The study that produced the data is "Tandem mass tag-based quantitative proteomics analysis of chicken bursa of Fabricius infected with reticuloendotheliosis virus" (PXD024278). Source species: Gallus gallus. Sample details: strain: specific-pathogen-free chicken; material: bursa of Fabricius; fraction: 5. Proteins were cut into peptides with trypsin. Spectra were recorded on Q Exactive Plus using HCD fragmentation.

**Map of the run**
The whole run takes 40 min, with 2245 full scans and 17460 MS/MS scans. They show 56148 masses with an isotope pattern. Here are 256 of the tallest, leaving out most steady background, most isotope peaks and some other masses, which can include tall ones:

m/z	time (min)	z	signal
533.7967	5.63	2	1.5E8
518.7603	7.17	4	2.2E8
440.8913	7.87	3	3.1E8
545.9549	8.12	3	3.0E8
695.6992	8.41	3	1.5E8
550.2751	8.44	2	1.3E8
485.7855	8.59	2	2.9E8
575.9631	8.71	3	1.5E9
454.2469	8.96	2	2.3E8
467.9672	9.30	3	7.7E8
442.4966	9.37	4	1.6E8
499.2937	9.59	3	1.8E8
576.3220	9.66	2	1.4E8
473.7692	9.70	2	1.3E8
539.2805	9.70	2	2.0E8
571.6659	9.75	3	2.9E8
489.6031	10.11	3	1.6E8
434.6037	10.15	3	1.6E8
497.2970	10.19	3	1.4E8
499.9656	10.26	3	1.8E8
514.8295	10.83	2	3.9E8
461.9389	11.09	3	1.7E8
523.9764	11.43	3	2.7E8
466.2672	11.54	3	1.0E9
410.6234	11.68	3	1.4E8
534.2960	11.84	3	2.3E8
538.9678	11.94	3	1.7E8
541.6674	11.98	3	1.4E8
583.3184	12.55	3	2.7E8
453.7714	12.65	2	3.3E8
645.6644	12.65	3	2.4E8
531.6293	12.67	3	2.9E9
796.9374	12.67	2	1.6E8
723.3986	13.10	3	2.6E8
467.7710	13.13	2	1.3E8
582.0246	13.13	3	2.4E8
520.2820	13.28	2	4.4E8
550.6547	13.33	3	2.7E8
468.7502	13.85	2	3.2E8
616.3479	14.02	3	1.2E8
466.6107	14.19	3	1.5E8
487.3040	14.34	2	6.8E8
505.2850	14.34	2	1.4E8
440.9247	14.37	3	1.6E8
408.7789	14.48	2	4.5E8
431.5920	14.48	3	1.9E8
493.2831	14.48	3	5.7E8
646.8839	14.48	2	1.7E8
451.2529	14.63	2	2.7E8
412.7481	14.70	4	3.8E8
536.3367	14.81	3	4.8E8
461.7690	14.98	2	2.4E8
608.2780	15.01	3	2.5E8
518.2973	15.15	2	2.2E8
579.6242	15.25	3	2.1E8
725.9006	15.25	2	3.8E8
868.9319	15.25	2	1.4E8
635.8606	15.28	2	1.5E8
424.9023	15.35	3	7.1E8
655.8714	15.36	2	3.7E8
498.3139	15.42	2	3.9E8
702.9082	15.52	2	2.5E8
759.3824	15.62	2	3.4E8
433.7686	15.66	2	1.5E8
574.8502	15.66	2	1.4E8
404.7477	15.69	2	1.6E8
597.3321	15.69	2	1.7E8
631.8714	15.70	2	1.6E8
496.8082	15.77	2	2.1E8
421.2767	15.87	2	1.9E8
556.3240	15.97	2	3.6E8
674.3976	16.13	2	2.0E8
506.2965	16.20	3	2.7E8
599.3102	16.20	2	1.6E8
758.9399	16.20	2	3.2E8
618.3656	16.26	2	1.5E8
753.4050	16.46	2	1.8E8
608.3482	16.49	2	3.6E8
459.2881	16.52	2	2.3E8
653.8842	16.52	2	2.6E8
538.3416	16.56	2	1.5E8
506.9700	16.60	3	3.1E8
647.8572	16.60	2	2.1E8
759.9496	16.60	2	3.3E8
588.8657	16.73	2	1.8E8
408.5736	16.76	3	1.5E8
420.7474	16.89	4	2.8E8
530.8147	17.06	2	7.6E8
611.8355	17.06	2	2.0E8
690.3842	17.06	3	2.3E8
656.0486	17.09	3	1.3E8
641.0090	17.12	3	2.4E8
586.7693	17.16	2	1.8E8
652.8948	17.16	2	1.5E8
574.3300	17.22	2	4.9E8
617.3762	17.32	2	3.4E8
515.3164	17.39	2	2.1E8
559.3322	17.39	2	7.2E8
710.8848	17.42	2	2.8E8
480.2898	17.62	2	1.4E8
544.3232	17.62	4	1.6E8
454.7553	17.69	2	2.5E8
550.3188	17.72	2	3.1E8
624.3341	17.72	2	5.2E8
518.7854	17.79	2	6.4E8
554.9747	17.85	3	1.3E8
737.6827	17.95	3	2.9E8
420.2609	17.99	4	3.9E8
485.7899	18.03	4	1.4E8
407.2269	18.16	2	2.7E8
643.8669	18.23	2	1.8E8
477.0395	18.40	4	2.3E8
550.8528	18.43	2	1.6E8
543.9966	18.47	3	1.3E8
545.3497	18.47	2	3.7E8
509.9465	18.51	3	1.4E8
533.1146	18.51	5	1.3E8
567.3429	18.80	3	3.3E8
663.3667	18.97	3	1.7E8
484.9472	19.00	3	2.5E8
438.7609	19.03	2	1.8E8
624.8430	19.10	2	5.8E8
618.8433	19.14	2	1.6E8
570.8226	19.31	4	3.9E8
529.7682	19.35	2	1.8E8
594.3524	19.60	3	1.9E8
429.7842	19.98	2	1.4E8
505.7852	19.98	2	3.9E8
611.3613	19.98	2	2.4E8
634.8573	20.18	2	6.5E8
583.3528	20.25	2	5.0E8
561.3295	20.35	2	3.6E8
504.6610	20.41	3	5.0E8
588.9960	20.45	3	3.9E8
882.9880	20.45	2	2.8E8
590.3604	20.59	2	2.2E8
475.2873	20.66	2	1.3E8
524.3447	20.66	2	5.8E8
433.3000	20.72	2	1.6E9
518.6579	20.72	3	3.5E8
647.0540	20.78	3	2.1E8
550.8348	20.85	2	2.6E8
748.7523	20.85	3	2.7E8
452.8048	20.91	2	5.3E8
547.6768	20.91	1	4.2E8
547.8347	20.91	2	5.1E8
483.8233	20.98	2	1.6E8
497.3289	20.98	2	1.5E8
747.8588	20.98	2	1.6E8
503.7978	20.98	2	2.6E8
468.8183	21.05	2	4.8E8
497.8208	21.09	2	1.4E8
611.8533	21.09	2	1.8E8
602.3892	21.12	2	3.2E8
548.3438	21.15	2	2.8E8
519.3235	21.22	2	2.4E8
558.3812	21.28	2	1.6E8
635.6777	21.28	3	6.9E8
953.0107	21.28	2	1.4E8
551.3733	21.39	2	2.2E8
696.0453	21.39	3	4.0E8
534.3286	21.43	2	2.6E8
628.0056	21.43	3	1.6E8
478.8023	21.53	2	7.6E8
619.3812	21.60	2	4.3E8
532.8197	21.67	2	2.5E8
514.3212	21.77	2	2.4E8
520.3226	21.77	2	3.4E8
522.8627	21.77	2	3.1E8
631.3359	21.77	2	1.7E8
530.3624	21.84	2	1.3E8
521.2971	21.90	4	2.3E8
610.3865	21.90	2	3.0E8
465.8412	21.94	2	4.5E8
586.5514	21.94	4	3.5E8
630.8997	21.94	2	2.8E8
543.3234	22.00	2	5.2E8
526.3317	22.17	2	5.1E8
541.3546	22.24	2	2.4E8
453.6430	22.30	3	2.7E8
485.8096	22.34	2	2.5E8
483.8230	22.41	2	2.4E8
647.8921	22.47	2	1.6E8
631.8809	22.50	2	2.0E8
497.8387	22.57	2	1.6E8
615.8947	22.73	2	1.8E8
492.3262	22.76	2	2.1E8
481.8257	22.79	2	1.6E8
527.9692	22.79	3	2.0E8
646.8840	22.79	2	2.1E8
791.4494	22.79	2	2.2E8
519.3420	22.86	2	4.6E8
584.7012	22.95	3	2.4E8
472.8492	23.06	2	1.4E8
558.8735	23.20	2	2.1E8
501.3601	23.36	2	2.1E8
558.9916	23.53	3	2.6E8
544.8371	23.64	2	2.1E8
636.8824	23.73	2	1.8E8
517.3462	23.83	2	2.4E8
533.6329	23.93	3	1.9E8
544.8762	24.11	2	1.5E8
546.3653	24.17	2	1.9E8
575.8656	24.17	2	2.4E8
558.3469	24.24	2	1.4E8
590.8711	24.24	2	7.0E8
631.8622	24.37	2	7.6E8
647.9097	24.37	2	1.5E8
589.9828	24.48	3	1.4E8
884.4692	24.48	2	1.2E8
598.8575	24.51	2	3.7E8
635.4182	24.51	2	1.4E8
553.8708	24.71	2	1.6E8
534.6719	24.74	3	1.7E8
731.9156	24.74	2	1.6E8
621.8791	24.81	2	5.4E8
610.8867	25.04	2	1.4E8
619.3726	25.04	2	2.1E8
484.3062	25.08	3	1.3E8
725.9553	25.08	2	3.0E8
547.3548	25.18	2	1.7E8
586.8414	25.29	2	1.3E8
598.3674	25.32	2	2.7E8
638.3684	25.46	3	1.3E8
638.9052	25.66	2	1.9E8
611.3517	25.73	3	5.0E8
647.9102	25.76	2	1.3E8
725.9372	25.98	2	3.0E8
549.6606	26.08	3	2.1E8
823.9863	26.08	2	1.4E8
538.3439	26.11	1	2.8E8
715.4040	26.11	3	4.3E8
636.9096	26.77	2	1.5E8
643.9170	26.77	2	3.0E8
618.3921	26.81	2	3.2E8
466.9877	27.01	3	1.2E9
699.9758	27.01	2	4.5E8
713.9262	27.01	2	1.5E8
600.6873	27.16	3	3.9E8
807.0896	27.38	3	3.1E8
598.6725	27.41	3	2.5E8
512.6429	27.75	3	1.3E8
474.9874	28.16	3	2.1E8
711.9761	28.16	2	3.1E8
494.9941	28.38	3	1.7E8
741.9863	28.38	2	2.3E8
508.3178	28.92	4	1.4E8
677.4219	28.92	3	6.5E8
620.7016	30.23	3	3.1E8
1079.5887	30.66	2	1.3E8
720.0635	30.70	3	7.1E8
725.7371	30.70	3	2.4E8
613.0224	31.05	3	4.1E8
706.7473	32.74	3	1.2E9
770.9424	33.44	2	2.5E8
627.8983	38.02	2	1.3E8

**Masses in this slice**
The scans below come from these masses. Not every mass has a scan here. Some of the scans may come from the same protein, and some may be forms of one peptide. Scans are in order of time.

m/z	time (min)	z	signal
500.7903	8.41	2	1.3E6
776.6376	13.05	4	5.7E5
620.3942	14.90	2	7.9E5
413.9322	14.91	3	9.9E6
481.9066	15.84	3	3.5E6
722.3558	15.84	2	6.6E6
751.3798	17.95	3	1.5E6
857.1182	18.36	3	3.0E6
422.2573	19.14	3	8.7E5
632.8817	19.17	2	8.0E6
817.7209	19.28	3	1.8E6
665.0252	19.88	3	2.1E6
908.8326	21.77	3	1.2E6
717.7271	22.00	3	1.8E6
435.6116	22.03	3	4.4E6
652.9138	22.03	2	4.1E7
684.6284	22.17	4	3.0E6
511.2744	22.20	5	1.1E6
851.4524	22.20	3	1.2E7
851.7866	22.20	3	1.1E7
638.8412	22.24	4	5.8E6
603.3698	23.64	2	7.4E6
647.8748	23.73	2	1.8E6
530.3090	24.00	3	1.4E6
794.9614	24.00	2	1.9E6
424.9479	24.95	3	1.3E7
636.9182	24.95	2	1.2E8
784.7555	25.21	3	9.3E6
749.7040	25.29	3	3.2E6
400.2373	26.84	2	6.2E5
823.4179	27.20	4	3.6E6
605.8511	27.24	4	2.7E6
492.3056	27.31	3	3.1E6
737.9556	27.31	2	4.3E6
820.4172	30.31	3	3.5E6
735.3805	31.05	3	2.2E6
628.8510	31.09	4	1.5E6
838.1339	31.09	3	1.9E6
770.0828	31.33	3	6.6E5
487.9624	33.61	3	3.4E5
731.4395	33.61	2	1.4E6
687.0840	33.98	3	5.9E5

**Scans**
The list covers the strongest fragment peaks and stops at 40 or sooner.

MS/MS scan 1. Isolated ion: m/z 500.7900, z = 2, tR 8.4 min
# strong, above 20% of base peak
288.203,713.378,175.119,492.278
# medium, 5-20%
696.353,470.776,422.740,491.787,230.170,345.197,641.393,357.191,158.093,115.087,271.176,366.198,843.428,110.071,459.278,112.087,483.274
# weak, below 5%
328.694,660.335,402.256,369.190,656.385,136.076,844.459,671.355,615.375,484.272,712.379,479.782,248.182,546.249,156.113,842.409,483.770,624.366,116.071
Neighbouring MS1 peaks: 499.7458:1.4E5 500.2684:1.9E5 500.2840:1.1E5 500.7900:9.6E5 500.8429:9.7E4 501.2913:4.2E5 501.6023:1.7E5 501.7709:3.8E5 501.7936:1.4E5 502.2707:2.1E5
Assignment: unassigned

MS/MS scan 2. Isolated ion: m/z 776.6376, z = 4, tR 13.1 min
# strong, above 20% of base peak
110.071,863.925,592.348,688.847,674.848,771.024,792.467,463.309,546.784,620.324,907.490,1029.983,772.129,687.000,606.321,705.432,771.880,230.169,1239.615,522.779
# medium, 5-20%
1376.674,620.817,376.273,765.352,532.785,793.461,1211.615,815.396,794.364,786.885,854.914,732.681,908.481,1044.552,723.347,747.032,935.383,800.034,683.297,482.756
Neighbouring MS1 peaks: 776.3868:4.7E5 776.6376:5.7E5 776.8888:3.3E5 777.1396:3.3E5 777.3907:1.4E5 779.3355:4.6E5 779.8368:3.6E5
Assignment: (tmt)-RTGYEQQFHPGPSQTDHDSLESK(tmt) with an M+1 precursor
Posterior probability: 99%
Competing matches: none close
Source protein: Nuclear receptor corepressor 1 (NCOR1, A0A8V1AKD2)
Fragment annotation: 110.071 immonium H, 863.925 y14++, 592.348 y3, 688.847 b9++, 771.024 b18+++, 792.467 y5, 463.309 y2, 546.784 b7++, 620.324 b8++, 907.490 y6, 1029.983 b16++, 772.129 prec-NH3++++, 687.000 b16+++, 705.432 y4, 771.880 prec-H2O++++, 230.169 cleaved tag, 1239.615 b8, 522.779 y7++, 1376.674 b9, 376.273 y1, 815.396 y13++, 786.885 y12++, 854.914 y14-H2O++, 732.681 b17+++, 1044.552 y7, 800.034 b19+++, 482.756 b6++

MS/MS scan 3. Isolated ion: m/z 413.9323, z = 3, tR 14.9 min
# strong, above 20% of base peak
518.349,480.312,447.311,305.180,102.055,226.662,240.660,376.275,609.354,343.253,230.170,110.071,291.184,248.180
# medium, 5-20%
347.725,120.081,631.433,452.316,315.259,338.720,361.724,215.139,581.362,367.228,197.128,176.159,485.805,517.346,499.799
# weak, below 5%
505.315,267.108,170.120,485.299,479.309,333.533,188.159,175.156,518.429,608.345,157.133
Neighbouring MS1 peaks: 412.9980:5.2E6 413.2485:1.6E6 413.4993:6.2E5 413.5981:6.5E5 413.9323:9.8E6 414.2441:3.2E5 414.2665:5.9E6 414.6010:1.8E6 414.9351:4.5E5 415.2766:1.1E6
Assignment: (tmt)-LHEIAAK(tmt)
Posterior probability: 99%
Competing matches: none close
Source protein: WD repeat-containing protein 76 (WDR76, A0A8V0YP32)
Fragment annotation: 518.349 y3, 480.312 b2, 447.311 y2, 305.180 b3++, 102.055 immonium E, 240.660 b2++, 376.275 y1, 609.354 b3, 343.253 b1, 230.170 cleaved tag, 110.071 immonium H, 631.433 y4, 452.316 a2, 315.259 a1, 361.724 b4++, 581.362 a3, 267.108 int. HE

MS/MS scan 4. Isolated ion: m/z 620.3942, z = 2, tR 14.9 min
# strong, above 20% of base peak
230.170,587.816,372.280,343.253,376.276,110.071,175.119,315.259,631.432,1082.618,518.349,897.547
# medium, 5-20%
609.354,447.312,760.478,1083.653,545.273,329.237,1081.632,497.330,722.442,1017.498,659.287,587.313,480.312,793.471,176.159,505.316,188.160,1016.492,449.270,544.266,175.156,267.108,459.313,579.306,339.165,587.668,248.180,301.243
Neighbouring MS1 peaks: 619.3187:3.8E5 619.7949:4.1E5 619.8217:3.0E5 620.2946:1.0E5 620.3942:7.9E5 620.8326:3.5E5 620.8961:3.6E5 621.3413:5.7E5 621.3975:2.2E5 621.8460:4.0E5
The same neutral mass as scan 3, in a different charge state and at about the same time. Recurring here: that scan's b1, b2, b3, y1, y2, y3 and y4.
Assignment: (tmt)-LHEIAAK(tmt)
Posterior probability: 99%
Competing matches: none close
Source protein: WD repeat-containing protein 76 (WDR76, A0A8V0YP32)
Fragment annotation: 230.170 cleaved tag, 343.253 b1, 376.276 y1, 110.071 immonium H, 315.259 a1, 631.432 y4, 518.349 y3, 609.354 b3, 447.312 y2, 760.478 y5, 722.442 b4, 480.312 b2, 793.471 b5, 449.270 y6++

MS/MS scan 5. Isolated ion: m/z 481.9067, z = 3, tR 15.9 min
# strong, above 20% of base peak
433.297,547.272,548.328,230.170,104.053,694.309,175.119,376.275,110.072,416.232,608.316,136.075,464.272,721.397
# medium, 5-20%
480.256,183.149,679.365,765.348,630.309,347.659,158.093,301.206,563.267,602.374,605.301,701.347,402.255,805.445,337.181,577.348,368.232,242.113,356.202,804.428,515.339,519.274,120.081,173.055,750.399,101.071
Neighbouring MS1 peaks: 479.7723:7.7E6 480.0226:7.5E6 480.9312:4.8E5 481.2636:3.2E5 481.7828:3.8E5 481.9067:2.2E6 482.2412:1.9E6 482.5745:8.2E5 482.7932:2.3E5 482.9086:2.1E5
Assignment: (tmt)-DAMM(ox)AMN(deam)GK(tmt)
Posterior probability: 85%
Competing matches: (tmt)-DAM(ox)MAMN(deam)GK(tmt) (15%)
The peaks do not settle the modification site.
Source protein: RNA binding motif (RNP1, RRM) protein 3 (RBM3, A0A8V1AH21)
Fragment annotation under the best match: 433.297 y2, 547.272 b3, 548.328 y3, 230.170 cleaved tag, 104.053 immonium M, 694.309 b4, 376.275 y1, 416.232 b2, 679.365 y4, 765.348 b5, 630.309 b4-CH4SO, 701.347 b5-CH4SO, 519.274 a3, 173.055 int. N(deam)G, 750.399 y5

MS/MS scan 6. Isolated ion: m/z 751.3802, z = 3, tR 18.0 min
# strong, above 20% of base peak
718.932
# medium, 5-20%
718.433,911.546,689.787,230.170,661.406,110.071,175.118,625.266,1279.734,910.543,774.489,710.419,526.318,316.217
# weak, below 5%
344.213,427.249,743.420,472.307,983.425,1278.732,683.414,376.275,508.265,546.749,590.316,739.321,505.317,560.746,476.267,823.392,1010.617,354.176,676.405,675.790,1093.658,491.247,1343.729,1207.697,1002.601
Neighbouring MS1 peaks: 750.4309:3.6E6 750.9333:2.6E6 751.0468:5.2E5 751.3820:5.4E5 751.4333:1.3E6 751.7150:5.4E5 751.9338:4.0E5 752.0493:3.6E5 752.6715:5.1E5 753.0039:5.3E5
Assignment: (tmt)-YAAC(cam)QC(cam)HEEVLGVEK(tmt) with an M+1 precursor
Posterior probability: 99%
Competing matches: none close
Source protein: 18S rRNA aminocarboxypropyltransferase (TSR3, A0A8V0ZE90)
Fragment annotation: 689.787 b9++, 230.170 cleaved tag, 661.406 y4, 110.071 immonium H, 625.266 b8++, 774.489 y5, 983.425 b6, 376.275 y1, 739.321 b10++, 505.317 y2, 560.746 b7++, 823.392 b5, 1002.601 y7

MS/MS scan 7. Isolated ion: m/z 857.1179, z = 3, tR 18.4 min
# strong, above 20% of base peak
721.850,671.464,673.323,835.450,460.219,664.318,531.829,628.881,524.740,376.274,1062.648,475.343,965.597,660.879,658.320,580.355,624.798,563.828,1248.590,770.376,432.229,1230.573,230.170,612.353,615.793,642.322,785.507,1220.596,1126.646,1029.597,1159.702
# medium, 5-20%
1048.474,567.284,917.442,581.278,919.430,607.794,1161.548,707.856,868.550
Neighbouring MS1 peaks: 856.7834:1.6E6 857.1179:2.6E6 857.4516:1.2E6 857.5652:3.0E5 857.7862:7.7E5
Assignment: (tmt)-SDSREDEISPPPPM(ox)NPVVK(tmt) with an M+1 precursor
Posterior probability: 85%
Competing matches: (tmt)-SDSREDEISPPPP(ox)MNPVVK(tmt) with an M+1 precursor (10%)
The peaks do not settle the modification site.
Source protein: cAMP-dependent protein kinase type I-alpha regulatory subunit (PRKAR1A, Q5ZM91)
Fragment annotation under the best match: 721.850 b11++, 671.464 y4, 673.323 b10++, 835.450 prec-CH4SO+++, 460.219 b6++, 664.318 b10-H2O++, 531.829 y8-CH4SO++, 628.881 y10-CH4SO++, 524.740 b7++, 376.274 y1, 1062.648 y8-CH4SO, 475.343 y2, 965.597 y7-CH4SO, 660.879 y10++, 580.355 y9-CH4SO++, 624.798 b9++, 563.828 y8++, 1248.590 b9, 770.376 b12++, 432.229 b2, 1230.573 b9-H2O, 230.170 cleaved tag, 612.353 y9++, 615.793 b9-H2O++, 785.507 y5, 1220.596 a9, 1126.646 y8, 1029.597 y7, 1159.702 y9-CH4SO, 1048.474 b7, 581.278 b8++, 919.430 b6, 1161.548 b8

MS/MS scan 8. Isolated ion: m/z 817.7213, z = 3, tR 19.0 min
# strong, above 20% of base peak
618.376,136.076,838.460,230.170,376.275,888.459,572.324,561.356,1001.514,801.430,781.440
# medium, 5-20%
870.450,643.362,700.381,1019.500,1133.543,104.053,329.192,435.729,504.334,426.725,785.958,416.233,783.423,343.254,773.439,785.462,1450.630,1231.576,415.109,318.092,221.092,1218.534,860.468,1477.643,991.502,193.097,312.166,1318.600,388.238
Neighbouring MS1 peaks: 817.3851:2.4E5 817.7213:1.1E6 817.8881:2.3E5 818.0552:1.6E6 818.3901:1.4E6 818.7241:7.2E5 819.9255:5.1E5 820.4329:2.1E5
Assignment: (tmt)-IGGDAGTSMNSN(deam)DYGYGGQK(tmt)
Posterior probability: 95%
Competing matches: none close
Source protein: Far upstream element-binding protein 1 (FUBP1, A0A8V0ZP79)
Fragment annotation: 618.376 y4, 136.076 immonium Y, 838.460 y6, 230.170 cleaved tag, 376.275 y1, 888.459 b8, 572.324 b4, 561.356 y3, 801.430 b7, 781.440 y5, 870.450 b8-H2O, 643.362 b5, 700.381 b6, 1019.500 b9, 1133.543 b10, 104.053 immonium M, 504.334 y2, 783.423 b7-H2O, 343.254 b1, 773.439 a7, 1450.630 b13, 1231.576 y9, 318.092 int. SN(deam)D, 221.092 int. YG, 860.468 a8, 991.502 a9, 193.097 int. YG-CO, 1318.600 y10

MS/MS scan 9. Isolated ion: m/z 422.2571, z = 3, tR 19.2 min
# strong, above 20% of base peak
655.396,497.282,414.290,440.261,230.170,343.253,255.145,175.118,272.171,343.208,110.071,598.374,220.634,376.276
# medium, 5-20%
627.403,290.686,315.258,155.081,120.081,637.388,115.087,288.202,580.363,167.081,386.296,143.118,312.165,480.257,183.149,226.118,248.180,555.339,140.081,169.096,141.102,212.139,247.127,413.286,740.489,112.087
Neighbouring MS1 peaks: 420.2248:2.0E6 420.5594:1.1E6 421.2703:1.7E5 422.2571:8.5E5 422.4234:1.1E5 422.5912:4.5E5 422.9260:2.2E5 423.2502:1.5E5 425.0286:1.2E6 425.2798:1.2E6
Assignment: (tmt)-LAPSGIGPAPR
Posterior probability: 99%
Competing matches: none close
Source protein: Kelch domain containing 4 (KLHDC4, A0A8V0XWU6)
Fragment annotation: 655.396 b5, 497.282 y5, 414.290 b2, 440.261 y4, 230.170 cleaved tag, 343.253 b1, 255.145 y2-NH3, 175.118 y1, 272.171 y2, 343.208 y3, 598.374 b4, 220.634 y4++, 627.403 a5, 315.258 a1, 155.081 int. GP, 637.388 b5-H2O, 580.363 b4-H2O, 386.296 a2, 480.257 y5-NH3, 226.118 int. GPA, 169.096 int. AP, 141.102 int. AP-CO, 112.087 immonium R-NH3

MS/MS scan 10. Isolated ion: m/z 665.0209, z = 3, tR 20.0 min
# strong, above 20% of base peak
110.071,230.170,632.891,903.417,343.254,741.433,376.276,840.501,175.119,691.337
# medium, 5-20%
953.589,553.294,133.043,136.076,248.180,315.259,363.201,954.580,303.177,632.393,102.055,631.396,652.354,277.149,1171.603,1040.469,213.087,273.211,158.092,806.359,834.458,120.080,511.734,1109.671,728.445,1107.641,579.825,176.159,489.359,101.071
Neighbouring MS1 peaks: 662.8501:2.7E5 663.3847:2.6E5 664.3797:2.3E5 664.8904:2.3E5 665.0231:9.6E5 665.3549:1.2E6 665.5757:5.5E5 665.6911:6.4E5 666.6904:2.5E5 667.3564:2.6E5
Assignment: (tmt)-IPATEVLHPDASTEQR
Posterior probability: 98%
Competing matches: none close
Source protein: ArfGAP with RhoGAP domain, ankyrin repeat and PH domain 3 (ARAP3, A0A8V0YIJ2)
Fragment annotation: 110.071 immonium H, 230.170 cleaved tag, 903.417 y8, 343.254 b1, 741.433 b5, 840.501 b6, 175.119 y1, 691.337 y6, 953.589 b7, 315.259 a1, 303.177 y2, 102.055 immonium E, 1040.469 y9, 213.087 int. PD, 158.092 y1-NH3, 806.359 y7, 511.734 y9-H2O++, 101.071 immonium Q

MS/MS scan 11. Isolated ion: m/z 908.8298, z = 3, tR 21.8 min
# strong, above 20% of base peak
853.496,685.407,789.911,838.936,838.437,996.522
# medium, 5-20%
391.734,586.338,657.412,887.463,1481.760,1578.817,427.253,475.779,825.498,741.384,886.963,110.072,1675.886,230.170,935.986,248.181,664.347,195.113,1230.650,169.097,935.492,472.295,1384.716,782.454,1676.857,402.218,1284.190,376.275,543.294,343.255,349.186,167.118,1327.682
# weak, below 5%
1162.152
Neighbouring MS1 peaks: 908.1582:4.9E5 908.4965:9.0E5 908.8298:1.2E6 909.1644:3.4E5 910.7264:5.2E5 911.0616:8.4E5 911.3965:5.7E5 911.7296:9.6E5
Assignment: (tmt)-LEGGVPAPPPPPGPPHPAGSAAVGGPGR with an M+2 precursor
Posterior probability: 99%
Competing matches: none close
Source protein: Pygopus family PHD finger 2 (PYGO2, A0A8V1A662)
Fragment annotation: 853.496 b7, 685.407 b5, 789.911 y18++, 838.936 y19++ 13C, 838.437 y19++, 996.522 y12, 586.338 b4, 657.412 a5, 887.463 y20++ 13C, 1481.760 y17, 1578.817 y18, 825.498 a7, 741.384 y17++, 886.963 y20++, 110.072 immonium H, 1675.886 y19, 230.170 cleaved tag, 935.986 y21++ 13C, 664.347 y15++, 195.113 int. PP, 1230.650 y14, 169.097 int. PA, 935.492 y21++, 472.295 b2, 1384.716 y16, 782.454 b6, 543.294 int. PPPPPG, 343.255 b1, 349.186 int. PPPG, 167.118 int. PP-CO, 1327.682 y15

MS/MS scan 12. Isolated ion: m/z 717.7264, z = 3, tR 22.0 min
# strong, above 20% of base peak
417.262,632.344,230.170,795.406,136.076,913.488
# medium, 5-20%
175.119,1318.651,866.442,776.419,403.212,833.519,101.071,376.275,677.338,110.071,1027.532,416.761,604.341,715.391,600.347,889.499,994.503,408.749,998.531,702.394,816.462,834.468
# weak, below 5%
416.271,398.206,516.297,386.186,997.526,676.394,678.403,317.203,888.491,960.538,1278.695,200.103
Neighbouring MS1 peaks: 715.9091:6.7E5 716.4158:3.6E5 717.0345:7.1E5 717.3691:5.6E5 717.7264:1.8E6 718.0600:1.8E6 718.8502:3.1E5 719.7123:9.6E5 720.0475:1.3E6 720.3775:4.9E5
Assignment: (tmt)-TTMNVLAENDPGFK(tmt)R
Posterior probability: 90%
Competing matches: none close
Source protein: Family with sequence similarity 114 member A1 (FAM114A1, A0A8V0YQR5)
Fragment annotation: 417.262 y5++, 230.170 cleaved tag, 175.119 y1, 1318.651 b10, 776.419 b5, 833.519 y5, 889.499 b6, 408.749 y5-NH3++, 960.538 b7

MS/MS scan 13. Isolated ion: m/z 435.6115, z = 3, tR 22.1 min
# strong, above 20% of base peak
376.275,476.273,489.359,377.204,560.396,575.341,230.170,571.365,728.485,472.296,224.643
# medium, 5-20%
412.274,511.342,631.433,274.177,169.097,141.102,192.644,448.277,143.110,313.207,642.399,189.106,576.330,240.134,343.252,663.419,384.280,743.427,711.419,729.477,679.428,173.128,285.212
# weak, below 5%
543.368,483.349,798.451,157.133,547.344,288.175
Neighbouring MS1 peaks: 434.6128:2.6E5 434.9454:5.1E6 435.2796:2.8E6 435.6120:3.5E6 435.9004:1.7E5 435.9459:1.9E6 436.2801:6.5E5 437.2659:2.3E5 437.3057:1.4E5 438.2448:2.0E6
Assignment: (tmt)-IEVASSIK(tmt)
Posterior probability: 99%
Competing matches: none close
Source protein: Sarcoplasmic/endoplasmic reticulum calcium ATPase 2 (ATP2A2, Q03669)
Fragment annotation: 376.275 y1, 489.359 y2, 230.170 cleaved tag, 571.365 b3, 472.296 b2, 642.399 b4, 343.252 b1, 663.419 y4, 711.419 b5-H2O, 543.368 a3, 798.451 b6-H2O

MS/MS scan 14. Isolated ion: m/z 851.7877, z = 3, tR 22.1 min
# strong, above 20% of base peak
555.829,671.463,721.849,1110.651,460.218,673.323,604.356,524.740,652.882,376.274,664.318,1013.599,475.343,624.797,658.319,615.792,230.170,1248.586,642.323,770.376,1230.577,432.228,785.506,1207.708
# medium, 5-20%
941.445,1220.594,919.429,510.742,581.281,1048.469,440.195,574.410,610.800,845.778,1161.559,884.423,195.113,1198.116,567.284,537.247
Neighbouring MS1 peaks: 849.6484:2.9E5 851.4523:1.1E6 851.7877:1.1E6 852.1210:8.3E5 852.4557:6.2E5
Assignment: (tmt)-SDSREDEISPPPPMNPVVK(tmt) with an M+1 precursor
Posterior probability: 99%
Competing matches: none close
Source protein: cAMP-dependent protein kinase type I-alpha regulatory subunit (PRKAR1A, Q5ZM91)
Fragment annotation: 555.829 y8++, 671.463 y4, 721.849 b11++, 1110.651 y8, 460.218 b6++, 673.323 b10++, 604.356 y9++, 524.740 b7++, 652.882 y10++, 376.274 y1, 664.318 b10-H2O++, 1013.599 y7, 475.343 y2, 624.797 b9++, 615.792 b9-H2O++, 230.170 cleaved tag, 1248.586 b9, 770.376 b12++, 1230.577 b9-H2O, 432.228 b2, 785.506 y5, 1207.708 y9, 941.445 b15++, 1220.594 a9, 919.429 b6, 581.281 b8++, 1048.469 b7, 440.195 int. PPMN, 574.410 y3, 845.778 prec-NH3+++, 1161.559 b8, 884.423 b14++, 195.113 int. PP, 537.247 int. PPPMN

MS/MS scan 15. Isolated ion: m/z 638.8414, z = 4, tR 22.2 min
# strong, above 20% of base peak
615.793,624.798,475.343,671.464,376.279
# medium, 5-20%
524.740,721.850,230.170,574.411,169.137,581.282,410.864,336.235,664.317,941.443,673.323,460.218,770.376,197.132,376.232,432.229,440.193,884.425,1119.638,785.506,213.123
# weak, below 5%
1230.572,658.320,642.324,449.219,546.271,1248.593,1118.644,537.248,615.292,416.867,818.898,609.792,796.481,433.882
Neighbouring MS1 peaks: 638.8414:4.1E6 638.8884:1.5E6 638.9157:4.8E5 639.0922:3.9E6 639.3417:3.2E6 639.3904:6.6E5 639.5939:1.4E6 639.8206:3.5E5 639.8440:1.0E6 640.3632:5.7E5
Assignment: (tmt)-SDSREDEISPPPPMNPVVK(tmt)
Posterior probability: 99%
Competing matches: none close
Source protein: cAMP-dependent protein kinase type I-alpha regulatory subunit (PRKAR1A, Q5ZM91)
Fragment annotation: 615.793 b9-H2O++, 624.798 b9++, 475.343 y2, 671.464 y4, 376.279 y1, 524.740 b7++, 721.850 b11++, 230.170 cleaved tag, 574.411 y3, 581.282 b8++, 336.235 y4++, 664.317 b10-H2O++, 941.443 b15++, 673.323 b10++, 460.218 b6++, 770.376 b12++, 432.229 b2, 440.193 int. PPMN, 884.425 b14++, 785.506 y5, 1230.572 b9-H2O, 1248.593 b9, 537.248 int. PPPMN, 818.898 b13++

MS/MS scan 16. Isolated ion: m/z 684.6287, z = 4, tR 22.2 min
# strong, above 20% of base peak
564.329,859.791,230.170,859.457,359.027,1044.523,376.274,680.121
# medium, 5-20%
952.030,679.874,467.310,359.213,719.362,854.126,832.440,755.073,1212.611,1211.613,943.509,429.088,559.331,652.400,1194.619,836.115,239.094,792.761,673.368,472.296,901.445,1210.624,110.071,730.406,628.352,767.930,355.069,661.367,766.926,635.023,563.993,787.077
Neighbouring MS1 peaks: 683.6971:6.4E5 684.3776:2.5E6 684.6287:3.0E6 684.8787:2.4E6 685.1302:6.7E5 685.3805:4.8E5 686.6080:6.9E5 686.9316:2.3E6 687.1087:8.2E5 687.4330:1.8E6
Assignment: (tmt)-EISC(cam)LPDTLREEEAK(tmt)EK(tmt) with an M+1 precursor
Posterior probability: 99%
Competing matches: none close
Source protein: Translation initiation factor eIF2B subunit delta (EIF2B4, A0A8V0Y022)
Fragment annotation: 564.329 y10+++, 230.170 cleaved tag, 1044.523 b7, 376.274 y1, 680.121 prec-NH3++++, 952.030 y12++, 679.874 prec-H2O++++, 467.310 y4++, 359.213 b1, 719.362 b4, 832.440 b5, 755.073 y15+++, 943.509 y12-NH3++, 559.331 b3, 792.761 y16+++, 472.296 b2, 901.445 b13++, 730.406 y8-NH3++, 635.023 y12+++, 787.077 b16+++

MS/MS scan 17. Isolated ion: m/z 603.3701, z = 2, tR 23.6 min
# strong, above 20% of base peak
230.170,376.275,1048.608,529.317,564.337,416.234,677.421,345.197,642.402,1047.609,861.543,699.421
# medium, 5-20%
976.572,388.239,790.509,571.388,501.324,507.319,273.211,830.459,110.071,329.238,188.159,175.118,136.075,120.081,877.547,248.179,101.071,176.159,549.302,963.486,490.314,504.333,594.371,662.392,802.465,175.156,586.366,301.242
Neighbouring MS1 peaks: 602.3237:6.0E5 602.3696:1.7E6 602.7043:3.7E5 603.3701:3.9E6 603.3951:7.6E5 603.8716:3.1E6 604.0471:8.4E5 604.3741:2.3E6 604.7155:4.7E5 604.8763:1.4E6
Assignment: (tmt)-DAILGMK(tmt)
Posterior probability: 99%
Competing matches: none close
Source protein: Nuclear GTPase, germinal center associated (NUGGC, A0A1L1RPC1)
Fragment annotation: 230.170 cleaved tag, 376.275 y1, 529.317 b3, 564.337 y3, 416.234 b2, 677.421 y4, 345.197 b1, 642.402 b4, 861.543 y6, 699.421 b5, 388.239 a2, 790.509 y5, 501.324 a3, 507.319 y2, 830.459 b6, 802.465 a6

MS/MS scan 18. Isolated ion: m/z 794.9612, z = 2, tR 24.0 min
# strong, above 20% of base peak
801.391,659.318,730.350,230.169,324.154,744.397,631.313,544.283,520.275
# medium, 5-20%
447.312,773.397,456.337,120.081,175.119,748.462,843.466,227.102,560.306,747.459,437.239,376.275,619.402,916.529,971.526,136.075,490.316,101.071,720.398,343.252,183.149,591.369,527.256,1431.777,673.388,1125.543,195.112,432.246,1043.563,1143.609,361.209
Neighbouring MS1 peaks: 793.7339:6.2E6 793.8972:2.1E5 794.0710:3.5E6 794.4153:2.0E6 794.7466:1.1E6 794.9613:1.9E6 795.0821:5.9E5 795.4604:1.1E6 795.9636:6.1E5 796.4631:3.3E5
Assignment: (tmt)-MAQLGPISDAK(tmt)
Posterior probability: 90%
Competing matches: none close
Source protein: Integrator complex subunit 14 (INTS14, Q5ZK21)
Fragment annotation: 230.169 cleaved tag, 447.312 y2, 560.306 b3, 376.275 y1, 916.529 y7, 101.071 immonium Q, 673.388 b4, 432.246 b2, 361.209 b1

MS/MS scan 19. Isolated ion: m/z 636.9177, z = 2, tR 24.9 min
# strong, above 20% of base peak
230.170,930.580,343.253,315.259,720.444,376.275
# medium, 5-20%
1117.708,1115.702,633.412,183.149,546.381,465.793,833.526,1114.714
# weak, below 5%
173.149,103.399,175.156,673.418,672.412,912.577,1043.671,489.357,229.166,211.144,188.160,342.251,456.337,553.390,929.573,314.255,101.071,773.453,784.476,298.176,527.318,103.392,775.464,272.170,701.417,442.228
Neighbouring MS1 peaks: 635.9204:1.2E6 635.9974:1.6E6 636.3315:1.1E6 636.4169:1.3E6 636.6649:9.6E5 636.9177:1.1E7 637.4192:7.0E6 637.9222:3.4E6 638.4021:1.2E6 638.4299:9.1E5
Assignment: (tmt)-IPLSSGIK(tmt)
Posterior probability: 99%
Competing matches: none close
Source protein: Sarcoplasmic/endoplasmic reticulum calcium ATPase 2 (ATP2A2, Q03669)
Fragment annotation: 230.170 cleaved tag, 930.580 y7, 343.253 b1, 315.259 a1, 720.444 y5, 376.275 y1, 633.412 y4, 183.149 int. PL-CO, 546.381 y3, 465.793 y7++, 833.526 y6, 912.577 y7-H2O, 489.357 y2, 211.144 int. PL, 553.390 b3, 784.476 b6, 298.176 int. PLS, 442.228 int. PLSSG

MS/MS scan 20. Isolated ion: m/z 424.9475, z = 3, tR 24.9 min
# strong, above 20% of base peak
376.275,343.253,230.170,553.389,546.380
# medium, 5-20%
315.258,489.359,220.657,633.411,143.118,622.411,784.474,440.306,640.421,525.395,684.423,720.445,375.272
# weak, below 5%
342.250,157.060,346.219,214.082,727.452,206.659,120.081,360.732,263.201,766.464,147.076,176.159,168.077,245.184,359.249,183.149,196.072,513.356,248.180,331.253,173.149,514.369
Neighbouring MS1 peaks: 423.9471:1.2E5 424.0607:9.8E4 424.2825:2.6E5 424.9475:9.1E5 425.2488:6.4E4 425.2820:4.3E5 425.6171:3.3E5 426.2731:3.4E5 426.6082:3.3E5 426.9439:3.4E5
The same neutral mass as scan 19, at another charge and at about the same time. The peaks in common include scan 19's b1, b3, b6, y1, y2, y3, y4 and y5.
Assignment: (tmt)-IPLSSGIK(tmt)
Posterior probability: 99%
Competing matches: none close
Source protein: Sarcoplasmic/endoplasmic reticulum calcium ATPase 2 (ATP2A2, Q03669)
Fragment annotation: 376.275 y1, 343.253 b1, 230.170 cleaved tag, 553.389 b3, 546.380 y3, 315.258 a1, 489.359 y2, 633.411 y4, 622.411 b4-H2O, 784.474 b6, 440.306 b2, 640.421 b4, 525.395 a3, 720.445 y5, 727.452 b5, 766.464 b6-H2O, 245.184 y2++, 359.249 y1-NH3

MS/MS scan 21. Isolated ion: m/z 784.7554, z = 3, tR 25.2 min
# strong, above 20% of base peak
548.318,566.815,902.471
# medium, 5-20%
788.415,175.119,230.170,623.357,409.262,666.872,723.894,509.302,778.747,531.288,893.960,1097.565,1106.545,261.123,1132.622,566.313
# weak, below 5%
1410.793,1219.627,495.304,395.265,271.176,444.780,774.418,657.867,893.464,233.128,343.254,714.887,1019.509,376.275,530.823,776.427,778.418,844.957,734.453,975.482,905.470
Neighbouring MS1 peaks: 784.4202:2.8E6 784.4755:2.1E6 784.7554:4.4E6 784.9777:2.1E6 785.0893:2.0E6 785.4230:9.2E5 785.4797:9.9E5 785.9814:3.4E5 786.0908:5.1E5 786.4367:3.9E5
Assignment: (tmt)-K(tmt)TEAEDLSNELDPYIR with an M+1 precursor
Posterior probability: 99%
Competing matches: none close
Source protein: Nuclear GTPase, germinal center associated (NUGGC, A0A1L1RPC1)
Fragment annotation: 548.318 y4, 566.815 b6++, 902.471 b12++, 788.415 b10++, 175.119 y1, 230.170 cleaved tag, 623.357 b7++, 409.262 b3++, 666.872 b8++, 723.894 b9++, 509.302 b5++, 778.747 prec-NH3+++, 531.288 y4-NH3, 893.960 b12-NH3++, 1106.545 y9, 261.123 int. PY, 1132.622 b6, 1219.627 y10, 271.176 y2-NH3, 444.780 b4++, 657.867 b8-H2O++, 893.464 b12-H2O++, 233.128 int. PY-CO, 714.887 b9-H2O++, 1019.509 y8, 776.427 y6, 778.418 prec-H2O+++, 844.957 b11++, 905.470 y7

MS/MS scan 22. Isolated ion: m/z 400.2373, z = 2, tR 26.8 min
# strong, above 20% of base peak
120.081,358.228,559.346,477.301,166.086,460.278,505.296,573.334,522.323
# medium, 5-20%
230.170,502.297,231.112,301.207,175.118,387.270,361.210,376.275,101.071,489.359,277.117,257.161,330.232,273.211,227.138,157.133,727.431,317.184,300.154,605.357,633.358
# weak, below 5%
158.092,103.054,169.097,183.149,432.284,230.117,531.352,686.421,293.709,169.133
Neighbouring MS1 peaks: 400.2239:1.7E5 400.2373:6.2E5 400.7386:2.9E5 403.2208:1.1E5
Assignment: (ac)-ALADIVR
Posterior probability: 90%
Competing matches: none close
Source protein: Proteasome subunit beta type-5 (PSMB5, P34065)
Fragment annotation: 573.334 y5, 502.297 y4, 175.118 y1, 387.270 y3, 257.161 y2-NH3, 227.138 b2, 158.092 y1-NH3, 686.421 y6

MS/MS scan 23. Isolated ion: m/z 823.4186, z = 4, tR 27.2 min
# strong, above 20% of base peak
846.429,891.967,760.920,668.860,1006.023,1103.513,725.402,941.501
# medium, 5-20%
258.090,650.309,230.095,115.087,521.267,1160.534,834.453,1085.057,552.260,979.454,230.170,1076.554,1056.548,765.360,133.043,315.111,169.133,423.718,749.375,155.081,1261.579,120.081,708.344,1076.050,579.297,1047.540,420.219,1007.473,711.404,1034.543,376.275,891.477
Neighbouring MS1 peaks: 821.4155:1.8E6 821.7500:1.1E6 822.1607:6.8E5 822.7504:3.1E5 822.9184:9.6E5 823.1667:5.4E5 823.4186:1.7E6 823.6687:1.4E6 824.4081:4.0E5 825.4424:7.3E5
Assignment: unidentified

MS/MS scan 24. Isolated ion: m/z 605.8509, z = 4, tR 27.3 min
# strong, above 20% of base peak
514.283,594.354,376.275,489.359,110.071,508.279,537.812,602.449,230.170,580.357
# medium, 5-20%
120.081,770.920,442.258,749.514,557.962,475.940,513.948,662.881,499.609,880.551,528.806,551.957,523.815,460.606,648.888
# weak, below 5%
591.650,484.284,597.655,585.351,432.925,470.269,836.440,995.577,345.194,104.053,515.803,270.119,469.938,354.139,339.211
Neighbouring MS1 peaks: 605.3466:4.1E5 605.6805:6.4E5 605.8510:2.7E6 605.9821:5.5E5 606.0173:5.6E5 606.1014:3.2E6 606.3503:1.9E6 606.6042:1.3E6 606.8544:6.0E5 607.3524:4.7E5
Assignment: (tmt)-DVDK(tmt)GTLHTDMFLLK(tmt)
Posterior probability: 99%
Competing matches: none close
Source protein: Kelch domain containing 4 (KLHDC4, A0A8V0XWU6)
Fragment annotation: 514.283 b10+++, 594.354 b7++, 376.275 y1, 489.359 y2, 110.071 immonium H, 537.812 b6++, 230.170 cleaved tag, 120.081 immonium F, 770.920 b10++, 442.258 b8+++, 749.514 y4, 557.962 b11+++, 475.940 b9+++, 662.881 b8++, 880.551 y5, 528.806 b6-H2O++, 585.351 b7-H2O++, 836.440 b11++, 995.577 y6, 345.194 b1, 104.053 immonium M, 354.139 int. HTD

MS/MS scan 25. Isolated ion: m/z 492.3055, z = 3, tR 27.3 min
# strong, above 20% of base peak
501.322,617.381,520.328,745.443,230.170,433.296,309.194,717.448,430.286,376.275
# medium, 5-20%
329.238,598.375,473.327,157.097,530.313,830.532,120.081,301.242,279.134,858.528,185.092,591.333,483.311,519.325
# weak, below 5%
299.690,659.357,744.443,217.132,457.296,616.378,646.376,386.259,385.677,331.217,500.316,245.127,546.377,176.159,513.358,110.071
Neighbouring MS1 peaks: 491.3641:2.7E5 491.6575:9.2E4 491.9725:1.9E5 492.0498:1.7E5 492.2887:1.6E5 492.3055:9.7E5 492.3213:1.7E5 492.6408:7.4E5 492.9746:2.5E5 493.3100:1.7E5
Assignment: (tmt)-VTAPFLPSGK(tmt)
Posterior probability: 99%
Competing matches: none close
Source protein: Laminin subunit gamma 2 (LAMC2, A0A8V0Y9M6)
Fragment annotation: 501.322 b3, 617.381 y4, 520.328 y3, 745.443 b5, 230.170 cleaved tag, 433.296 y2, 309.194 y4++, 717.448 a5, 430.286 b2, 376.275 y1, 329.238 b1, 598.375 b4, 473.327 a3, 157.097 int. PS-CO, 830.532 a6, 120.081 immonium F, 301.242 a1, 858.528 b6, 185.092 int. PS, 483.311 b3-H2O, 217.132 int. PF-CO, 245.127 int. PF

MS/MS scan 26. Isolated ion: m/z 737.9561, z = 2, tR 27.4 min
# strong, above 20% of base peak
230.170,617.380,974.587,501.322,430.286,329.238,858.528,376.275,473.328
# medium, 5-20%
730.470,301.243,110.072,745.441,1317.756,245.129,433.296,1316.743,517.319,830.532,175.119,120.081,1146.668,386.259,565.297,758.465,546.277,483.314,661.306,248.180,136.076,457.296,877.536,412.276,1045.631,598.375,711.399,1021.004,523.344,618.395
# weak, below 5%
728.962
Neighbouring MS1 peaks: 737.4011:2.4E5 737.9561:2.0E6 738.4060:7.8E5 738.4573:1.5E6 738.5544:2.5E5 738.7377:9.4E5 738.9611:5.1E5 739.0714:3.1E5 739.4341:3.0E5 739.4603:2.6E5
Same neutral mass as scan 25, in a different charge state and at about the same time. Shared peaks include that scan's b2, b3, b4, b5, b6, y1, y2 and y4.
Assignment: (tmt)-VTAPFLPSGK(tmt)
Posterior probability: 99%
Competing matches: none close
Source protein: Laminin subunit gamma 2 (LAMC2, A0A8V0Y9M6)
Fragment annotation: 230.170 cleaved tag, 617.380 y4, 974.587 y7, 501.322 b3, 430.286 b2, 329.238 b1, 858.528 b6, 376.275 y1, 473.328 a3, 730.470 y5, 301.243 a1, 745.441 b5, 245.129 int. PF, 433.296 y2, 830.532 a6, 120.081 immonium F, 1146.668 y9, 483.314 b3-H2O, 877.536 y6, 412.276 b2-H2O, 1045.631 y8, 598.375 b4

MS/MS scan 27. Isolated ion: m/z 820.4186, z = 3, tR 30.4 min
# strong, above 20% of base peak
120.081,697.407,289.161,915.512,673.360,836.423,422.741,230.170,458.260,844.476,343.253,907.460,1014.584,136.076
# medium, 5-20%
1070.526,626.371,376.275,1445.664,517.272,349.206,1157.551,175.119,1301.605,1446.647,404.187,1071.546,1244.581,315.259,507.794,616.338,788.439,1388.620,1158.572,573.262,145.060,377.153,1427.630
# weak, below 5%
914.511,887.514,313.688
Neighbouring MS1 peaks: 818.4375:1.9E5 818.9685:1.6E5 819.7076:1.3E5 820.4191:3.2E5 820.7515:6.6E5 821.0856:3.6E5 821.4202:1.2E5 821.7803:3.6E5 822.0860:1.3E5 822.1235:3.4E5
Assignment: (tmt)-IPGEAFAVGSGSSYAYGVLDGGR
Posterior probability: 99%
Competing matches: none close
Source protein: Proteasome subunit beta type-5 (PSMB5, P34065)
Fragment annotation: 120.081 immonium F, 697.407 b5, 289.161 y3, 915.512 b7, 673.360 y7, 836.423 y8, 230.170 cleaved tag, 844.476 b6, 343.253 b1, 907.460 y9, 1014.584 b8, 136.076 immonium Y, 1070.526 y10, 626.371 b4, 1445.664 y15, 517.272 y5, 1157.551 y11, 175.119 y1, 1301.605 y13, 404.187 y4, 1244.581 y12, 315.259 a1, 616.338 y6, 573.262 int. PGEAFA, 145.060 int. GS, 887.514 a7

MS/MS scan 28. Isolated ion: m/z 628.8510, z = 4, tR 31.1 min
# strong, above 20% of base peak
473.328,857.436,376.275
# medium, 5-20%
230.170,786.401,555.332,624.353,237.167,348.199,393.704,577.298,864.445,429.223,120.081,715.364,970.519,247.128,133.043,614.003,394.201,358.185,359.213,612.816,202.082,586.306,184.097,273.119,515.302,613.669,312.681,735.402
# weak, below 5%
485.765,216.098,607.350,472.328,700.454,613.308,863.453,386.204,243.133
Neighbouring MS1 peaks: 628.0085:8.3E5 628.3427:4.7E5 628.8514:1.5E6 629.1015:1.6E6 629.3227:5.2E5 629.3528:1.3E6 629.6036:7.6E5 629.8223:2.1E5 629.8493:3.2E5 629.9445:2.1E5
Assignment: (tmt)-EPVC(cam)AALNSAILESQNLPK(tmt)
Posterior probability: 99%
Competing matches: none close
Source protein: RAN binding protein 10 (RANBP10, F1NUL5)
Fragment annotation: 473.328 y2, 857.436 b6, 376.275 y1, 230.170 cleaved tag, 786.401 b5, 555.332 b3, 624.353 prec-H2O++++, 237.167 y2++, 715.364 b4, 970.519 b7, 133.043 immonium C(cam), 359.213 b1, 202.082 int. NS, 273.119 int. NSA, 216.098 int. SQ, 700.454 y4, 386.204 int. ALNS, 243.133 int. LE

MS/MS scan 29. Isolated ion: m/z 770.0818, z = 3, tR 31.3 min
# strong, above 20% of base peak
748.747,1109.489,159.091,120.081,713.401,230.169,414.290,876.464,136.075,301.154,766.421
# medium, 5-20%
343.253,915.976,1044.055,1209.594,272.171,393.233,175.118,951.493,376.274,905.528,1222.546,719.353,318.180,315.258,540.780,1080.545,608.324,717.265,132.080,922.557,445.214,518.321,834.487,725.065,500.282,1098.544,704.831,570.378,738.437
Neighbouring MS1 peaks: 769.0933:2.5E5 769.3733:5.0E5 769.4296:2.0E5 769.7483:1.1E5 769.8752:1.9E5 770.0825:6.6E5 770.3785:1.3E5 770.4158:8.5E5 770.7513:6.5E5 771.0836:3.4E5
Assignment: (tmt)-LAPSDYFGEIALLM(ox)NRPR
Posterior probability: 90%
Competing matches: none close
Source protein: cAMP-dependent protein kinase type I-alpha regulatory subunit (PRKAR1A, Q5ZM91)
Fragment annotation: 748.747 prec-CH4SO+++, 120.081 immonium F, 713.401 b5, 230.169 cleaved tag, 414.290 b2, 876.464 b6, 136.075 immonium Y, 343.253 b1, 1209.594 b9, 272.171 y2, 175.118 y1, 315.258 a1, 1080.545 b8, 922.557 y8-CH4SO, 738.437 y6-CH4SO

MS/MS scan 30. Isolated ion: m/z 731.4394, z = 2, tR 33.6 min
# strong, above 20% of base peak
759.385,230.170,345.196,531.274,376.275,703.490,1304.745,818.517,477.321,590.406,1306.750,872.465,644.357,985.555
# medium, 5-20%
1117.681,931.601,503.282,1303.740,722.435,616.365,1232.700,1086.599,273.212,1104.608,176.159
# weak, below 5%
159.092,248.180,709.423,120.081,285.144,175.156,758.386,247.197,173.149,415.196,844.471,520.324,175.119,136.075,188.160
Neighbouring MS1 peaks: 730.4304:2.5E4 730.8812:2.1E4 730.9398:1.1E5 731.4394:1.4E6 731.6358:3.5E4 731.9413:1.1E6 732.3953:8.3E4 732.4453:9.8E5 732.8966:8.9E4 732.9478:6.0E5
Assignment: (tmt)-DWIDILTK(tmt)
Posterior probability: 99%
Competing matches: none close
Source protein: Ras GTPase-activating protein 3 (RASA3, A0A8V0YNK5)
Fragment annotation: 759.385 b4, 230.170 cleaved tag, 345.196 b1, 531.274 b2, 376.275 y1, 703.490 y4, 818.517 y5, 477.321 y2, 590.406 y3, 872.465 b5, 644.357 b3, 985.555 b6, 1117.681 y7, 931.601 y6, 503.282 a2, 722.435 prec-H2O++, 616.365 a3, 1086.599 b7, 159.092 immonium W, 415.196 int. WID, 844.471 a5

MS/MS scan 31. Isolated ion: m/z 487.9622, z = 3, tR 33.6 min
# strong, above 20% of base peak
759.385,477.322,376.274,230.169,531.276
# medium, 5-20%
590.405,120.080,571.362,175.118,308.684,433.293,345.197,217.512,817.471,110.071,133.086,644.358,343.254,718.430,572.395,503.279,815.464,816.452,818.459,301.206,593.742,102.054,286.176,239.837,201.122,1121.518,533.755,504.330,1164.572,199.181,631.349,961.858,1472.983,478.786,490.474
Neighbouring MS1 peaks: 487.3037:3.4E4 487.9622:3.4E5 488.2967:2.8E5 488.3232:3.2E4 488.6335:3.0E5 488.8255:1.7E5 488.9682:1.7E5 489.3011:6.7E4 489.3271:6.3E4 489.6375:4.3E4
The same neutral mass as scan 30, in a different charge state and at about the same time. The peaks in common include scan 30's b1, b2, b3, b4, y1, y2 and y3.
Assignment: (tmt)-DWIDILTK(tmt)
Posterior probability: 99%
Competing matches: none close
Source protein: Ras GTPase-activating protein 3 (RASA3, A0A8V0YNK5)
Fragment annotation: 759.385 b4, 477.322 y2, 376.274 y1, 230.169 cleaved tag, 531.276 b2, 590.405 y3, 345.197 b1, 644.358 b3, 572.395 y3-H2O, 503.279 a2

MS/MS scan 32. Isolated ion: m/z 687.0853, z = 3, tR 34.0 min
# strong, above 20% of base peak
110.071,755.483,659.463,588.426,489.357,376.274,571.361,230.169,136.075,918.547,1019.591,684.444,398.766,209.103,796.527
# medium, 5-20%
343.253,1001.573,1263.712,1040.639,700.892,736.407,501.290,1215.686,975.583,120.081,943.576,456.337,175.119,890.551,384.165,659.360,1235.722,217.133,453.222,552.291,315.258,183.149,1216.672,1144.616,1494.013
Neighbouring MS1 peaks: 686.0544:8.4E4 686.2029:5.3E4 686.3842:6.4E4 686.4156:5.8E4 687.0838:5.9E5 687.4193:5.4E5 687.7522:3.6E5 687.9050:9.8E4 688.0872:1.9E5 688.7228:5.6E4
Assignment: (tmt)-LIDLAYTPFHAVLK(tmt)
Posterior probability: 99%
Competing matches: none close
Source protein: Integrator complex subunit 14 (INTS14, Q5ZK21)
Fragment annotation: 110.071 immonium H, 755.483 b5, 659.463 y4, 588.426 y3, 489.357 y2, 376.274 y1, 571.361 b3, 230.169 cleaved tag, 136.075 immonium Y, 918.547 b6, 1019.591 b7, 684.444 b4, 398.766 y5++, 209.103 int. HA, 796.527 y5, 343.253 b1, 1001.573 b7-H2O, 1263.712 b9, 1040.639 y7, 700.892 b10++, 736.407 b11++, 120.081 immonium F, 456.337 b2, 890.551 a6, 1235.722 a9, 453.222 int. PFHA, 552.291 int. PFHAV, 315.258 a1

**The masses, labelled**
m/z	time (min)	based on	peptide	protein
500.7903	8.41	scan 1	no label	-
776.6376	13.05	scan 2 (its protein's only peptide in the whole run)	(tmt)-RTGYEQQFHPGPSQTDHDSLESK(tmt) with an M+1 precursor	NCOR1 (rests on one peptide)
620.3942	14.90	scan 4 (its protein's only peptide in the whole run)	(tmt)-LHEIAAK(tmt)	WDR76 (rests on one peptide)
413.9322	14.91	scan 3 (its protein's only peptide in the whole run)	(tmt)-LHEIAAK(tmt)	WDR76 (rests on one peptide)
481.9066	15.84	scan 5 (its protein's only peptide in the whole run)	(tmt)-DAMM(ox)AMN(deam)GK(tmt) (site uncertain)	RBM3 (rests on one peptide)
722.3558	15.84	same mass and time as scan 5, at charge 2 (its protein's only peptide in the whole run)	(tmt)-DAMM(ox)AMN(deam)GK(tmt) (site uncertain)	RBM3 (rests on one peptide)
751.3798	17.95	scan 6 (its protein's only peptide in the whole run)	(tmt)-YAAC(cam)QC(cam)HEEVLGVEK(tmt) with an M+1 precursor	TSR3 (rests on one peptide)
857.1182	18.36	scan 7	(tmt)-SDSREDEISPPPPM(ox)NPVVK(tmt) with an M+1 precursor (site uncertain)	PRKAR1A
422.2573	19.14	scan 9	(tmt)-LAPSGIGPAPR	KLHDC4
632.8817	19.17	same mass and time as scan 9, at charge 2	(tmt)-LAPSGIGPAPR	KLHDC4
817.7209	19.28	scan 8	(tmt)-IGGDAGTSMNSN(deam)DYGYGGQK(tmt)	FUBP1
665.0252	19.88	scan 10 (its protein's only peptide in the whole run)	(tmt)-IPATEVLHPDASTEQR	ARAP3 (rests on one peptide)
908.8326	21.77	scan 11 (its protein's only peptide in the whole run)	(tmt)-LEGGVPAPPPPPGPPHPAGSAAVGGPGR with an M+2 precursor	PYGO2 (rests on one peptide)
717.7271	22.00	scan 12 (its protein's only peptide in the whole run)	(tmt)-TTMNVLAENDPGFK(tmt)R	FAM114A1 (rests on one peptide)
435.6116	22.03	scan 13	(tmt)-IEVASSIK(tmt)	ATP2A2
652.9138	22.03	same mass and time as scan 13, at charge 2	(tmt)-IEVASSIK(tmt)	ATP2A2
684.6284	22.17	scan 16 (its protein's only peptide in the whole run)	(tmt)-EISC(cam)LPDTLREEEAK(tmt)EK(tmt) with an M+1 precursor	EIF2B4 (rests on one peptide)
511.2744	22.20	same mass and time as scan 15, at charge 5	(tmt)-SDSREDEISPPPPMNPVVK(tmt)	PRKAR1A
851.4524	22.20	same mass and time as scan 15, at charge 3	(tmt)-SDSREDEISPPPPMNPVVK(tmt)	PRKAR1A
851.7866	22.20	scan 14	(tmt)-SDSREDEISPPPPMNPVVK(tmt) with an M+1 precursor	PRKAR1A
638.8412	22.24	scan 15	(tmt)-SDSREDEISPPPPMNPVVK(tmt)	PRKAR1A
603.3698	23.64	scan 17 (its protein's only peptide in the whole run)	(tmt)-DAILGMK(tmt)	NUGGC (rests on one peptide)
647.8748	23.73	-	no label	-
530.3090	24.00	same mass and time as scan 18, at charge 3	(tmt)-MAQLGPISDAK(tmt)	INTS14
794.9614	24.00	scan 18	(tmt)-MAQLGPISDAK(tmt)	INTS14
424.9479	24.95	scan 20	(tmt)-IPLSSGIK(tmt)	ATP2A2
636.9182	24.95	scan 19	(tmt)-IPLSSGIK(tmt)	ATP2A2
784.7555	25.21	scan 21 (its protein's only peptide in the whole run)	(tmt)-K(tmt)TEAEDLSNELDPYIR with an M+1 precursor	NUGGC (rests on one peptide)
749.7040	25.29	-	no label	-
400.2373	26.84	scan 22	(ac)-ALADIVR	PSMB5
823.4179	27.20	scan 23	no label	-
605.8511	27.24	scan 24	(tmt)-DVDK(tmt)GTLHTDMFLLK(tmt)	KLHDC4
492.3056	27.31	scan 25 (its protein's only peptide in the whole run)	(tmt)-VTAPFLPSGK(tmt)	LAMC2 (rests on one peptide)
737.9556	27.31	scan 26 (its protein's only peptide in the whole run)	(tmt)-VTAPFLPSGK(tmt)	LAMC2 (rests on one peptide)
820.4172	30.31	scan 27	(tmt)-IPGEAFAVGSGSSYAYGVLDGGR	PSMB5
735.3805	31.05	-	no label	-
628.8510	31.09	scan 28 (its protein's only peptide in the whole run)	(tmt)-EPVC(cam)AALNSAILESQNLPK(tmt)	RANBP10 (rests on one peptide)
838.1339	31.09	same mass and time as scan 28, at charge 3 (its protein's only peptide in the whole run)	(tmt)-EPVC(cam)AALNSAILESQNLPK(tmt)	RANBP10 (rests on one peptide)
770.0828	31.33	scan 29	(tmt)-LAPSDYFGEIALLM(ox)NRPR	PRKAR1A
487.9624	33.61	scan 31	(tmt)-DWIDILTK(tmt)	RASA3
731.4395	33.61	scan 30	(tmt)-DWIDILTK(tmt)	RASA3
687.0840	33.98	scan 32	(tmt)-LIDLAYTPFHAVLK(tmt)	INTS14

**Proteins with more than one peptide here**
- Scans 7, 14, 15 and 29: 2 peptides of cAMP-dependent protein kinase type I-alpha regulatory subunit (PRKAR1A, Q5ZM91). These scans cover residues 75-93 and 319-336 of its 382 residues.
- Scans 9 and 24: 2 peptides of Kelch domain containing 4 (KLHDC4, A0A8V0XWU6). These scans cover residues 220-230 and 257-271 of its 579 residues.
- Scans 13, 19 and 20: 2 peptides of Sarcoplasmic/endoplasmic reticulum calcium ATPase 2 (ATP2A2, Q03669). These scans cover residues 534-541 and 604-611 of its 1041 residues.
- Scans 17 and 21: 2 peptides of Nuclear GTPase, germinal center associated (NUGGC, A0A1L1RPC1). These scans cover residues 223-238 and 374-380 of its 760 residues.
- Scans 18 and 32: 2 peptides of Integrator complex subunit 14 (INTS14, Q5ZK21). These scans cover residues 204-217 and 366-376 of its 518 residues.
- Scans 22 and 27: 2 peptides of Proteasome subunit beta type-5 (PSMB5, P34065). These scans cover residues 4-10 and 176-198 of its 256 residues.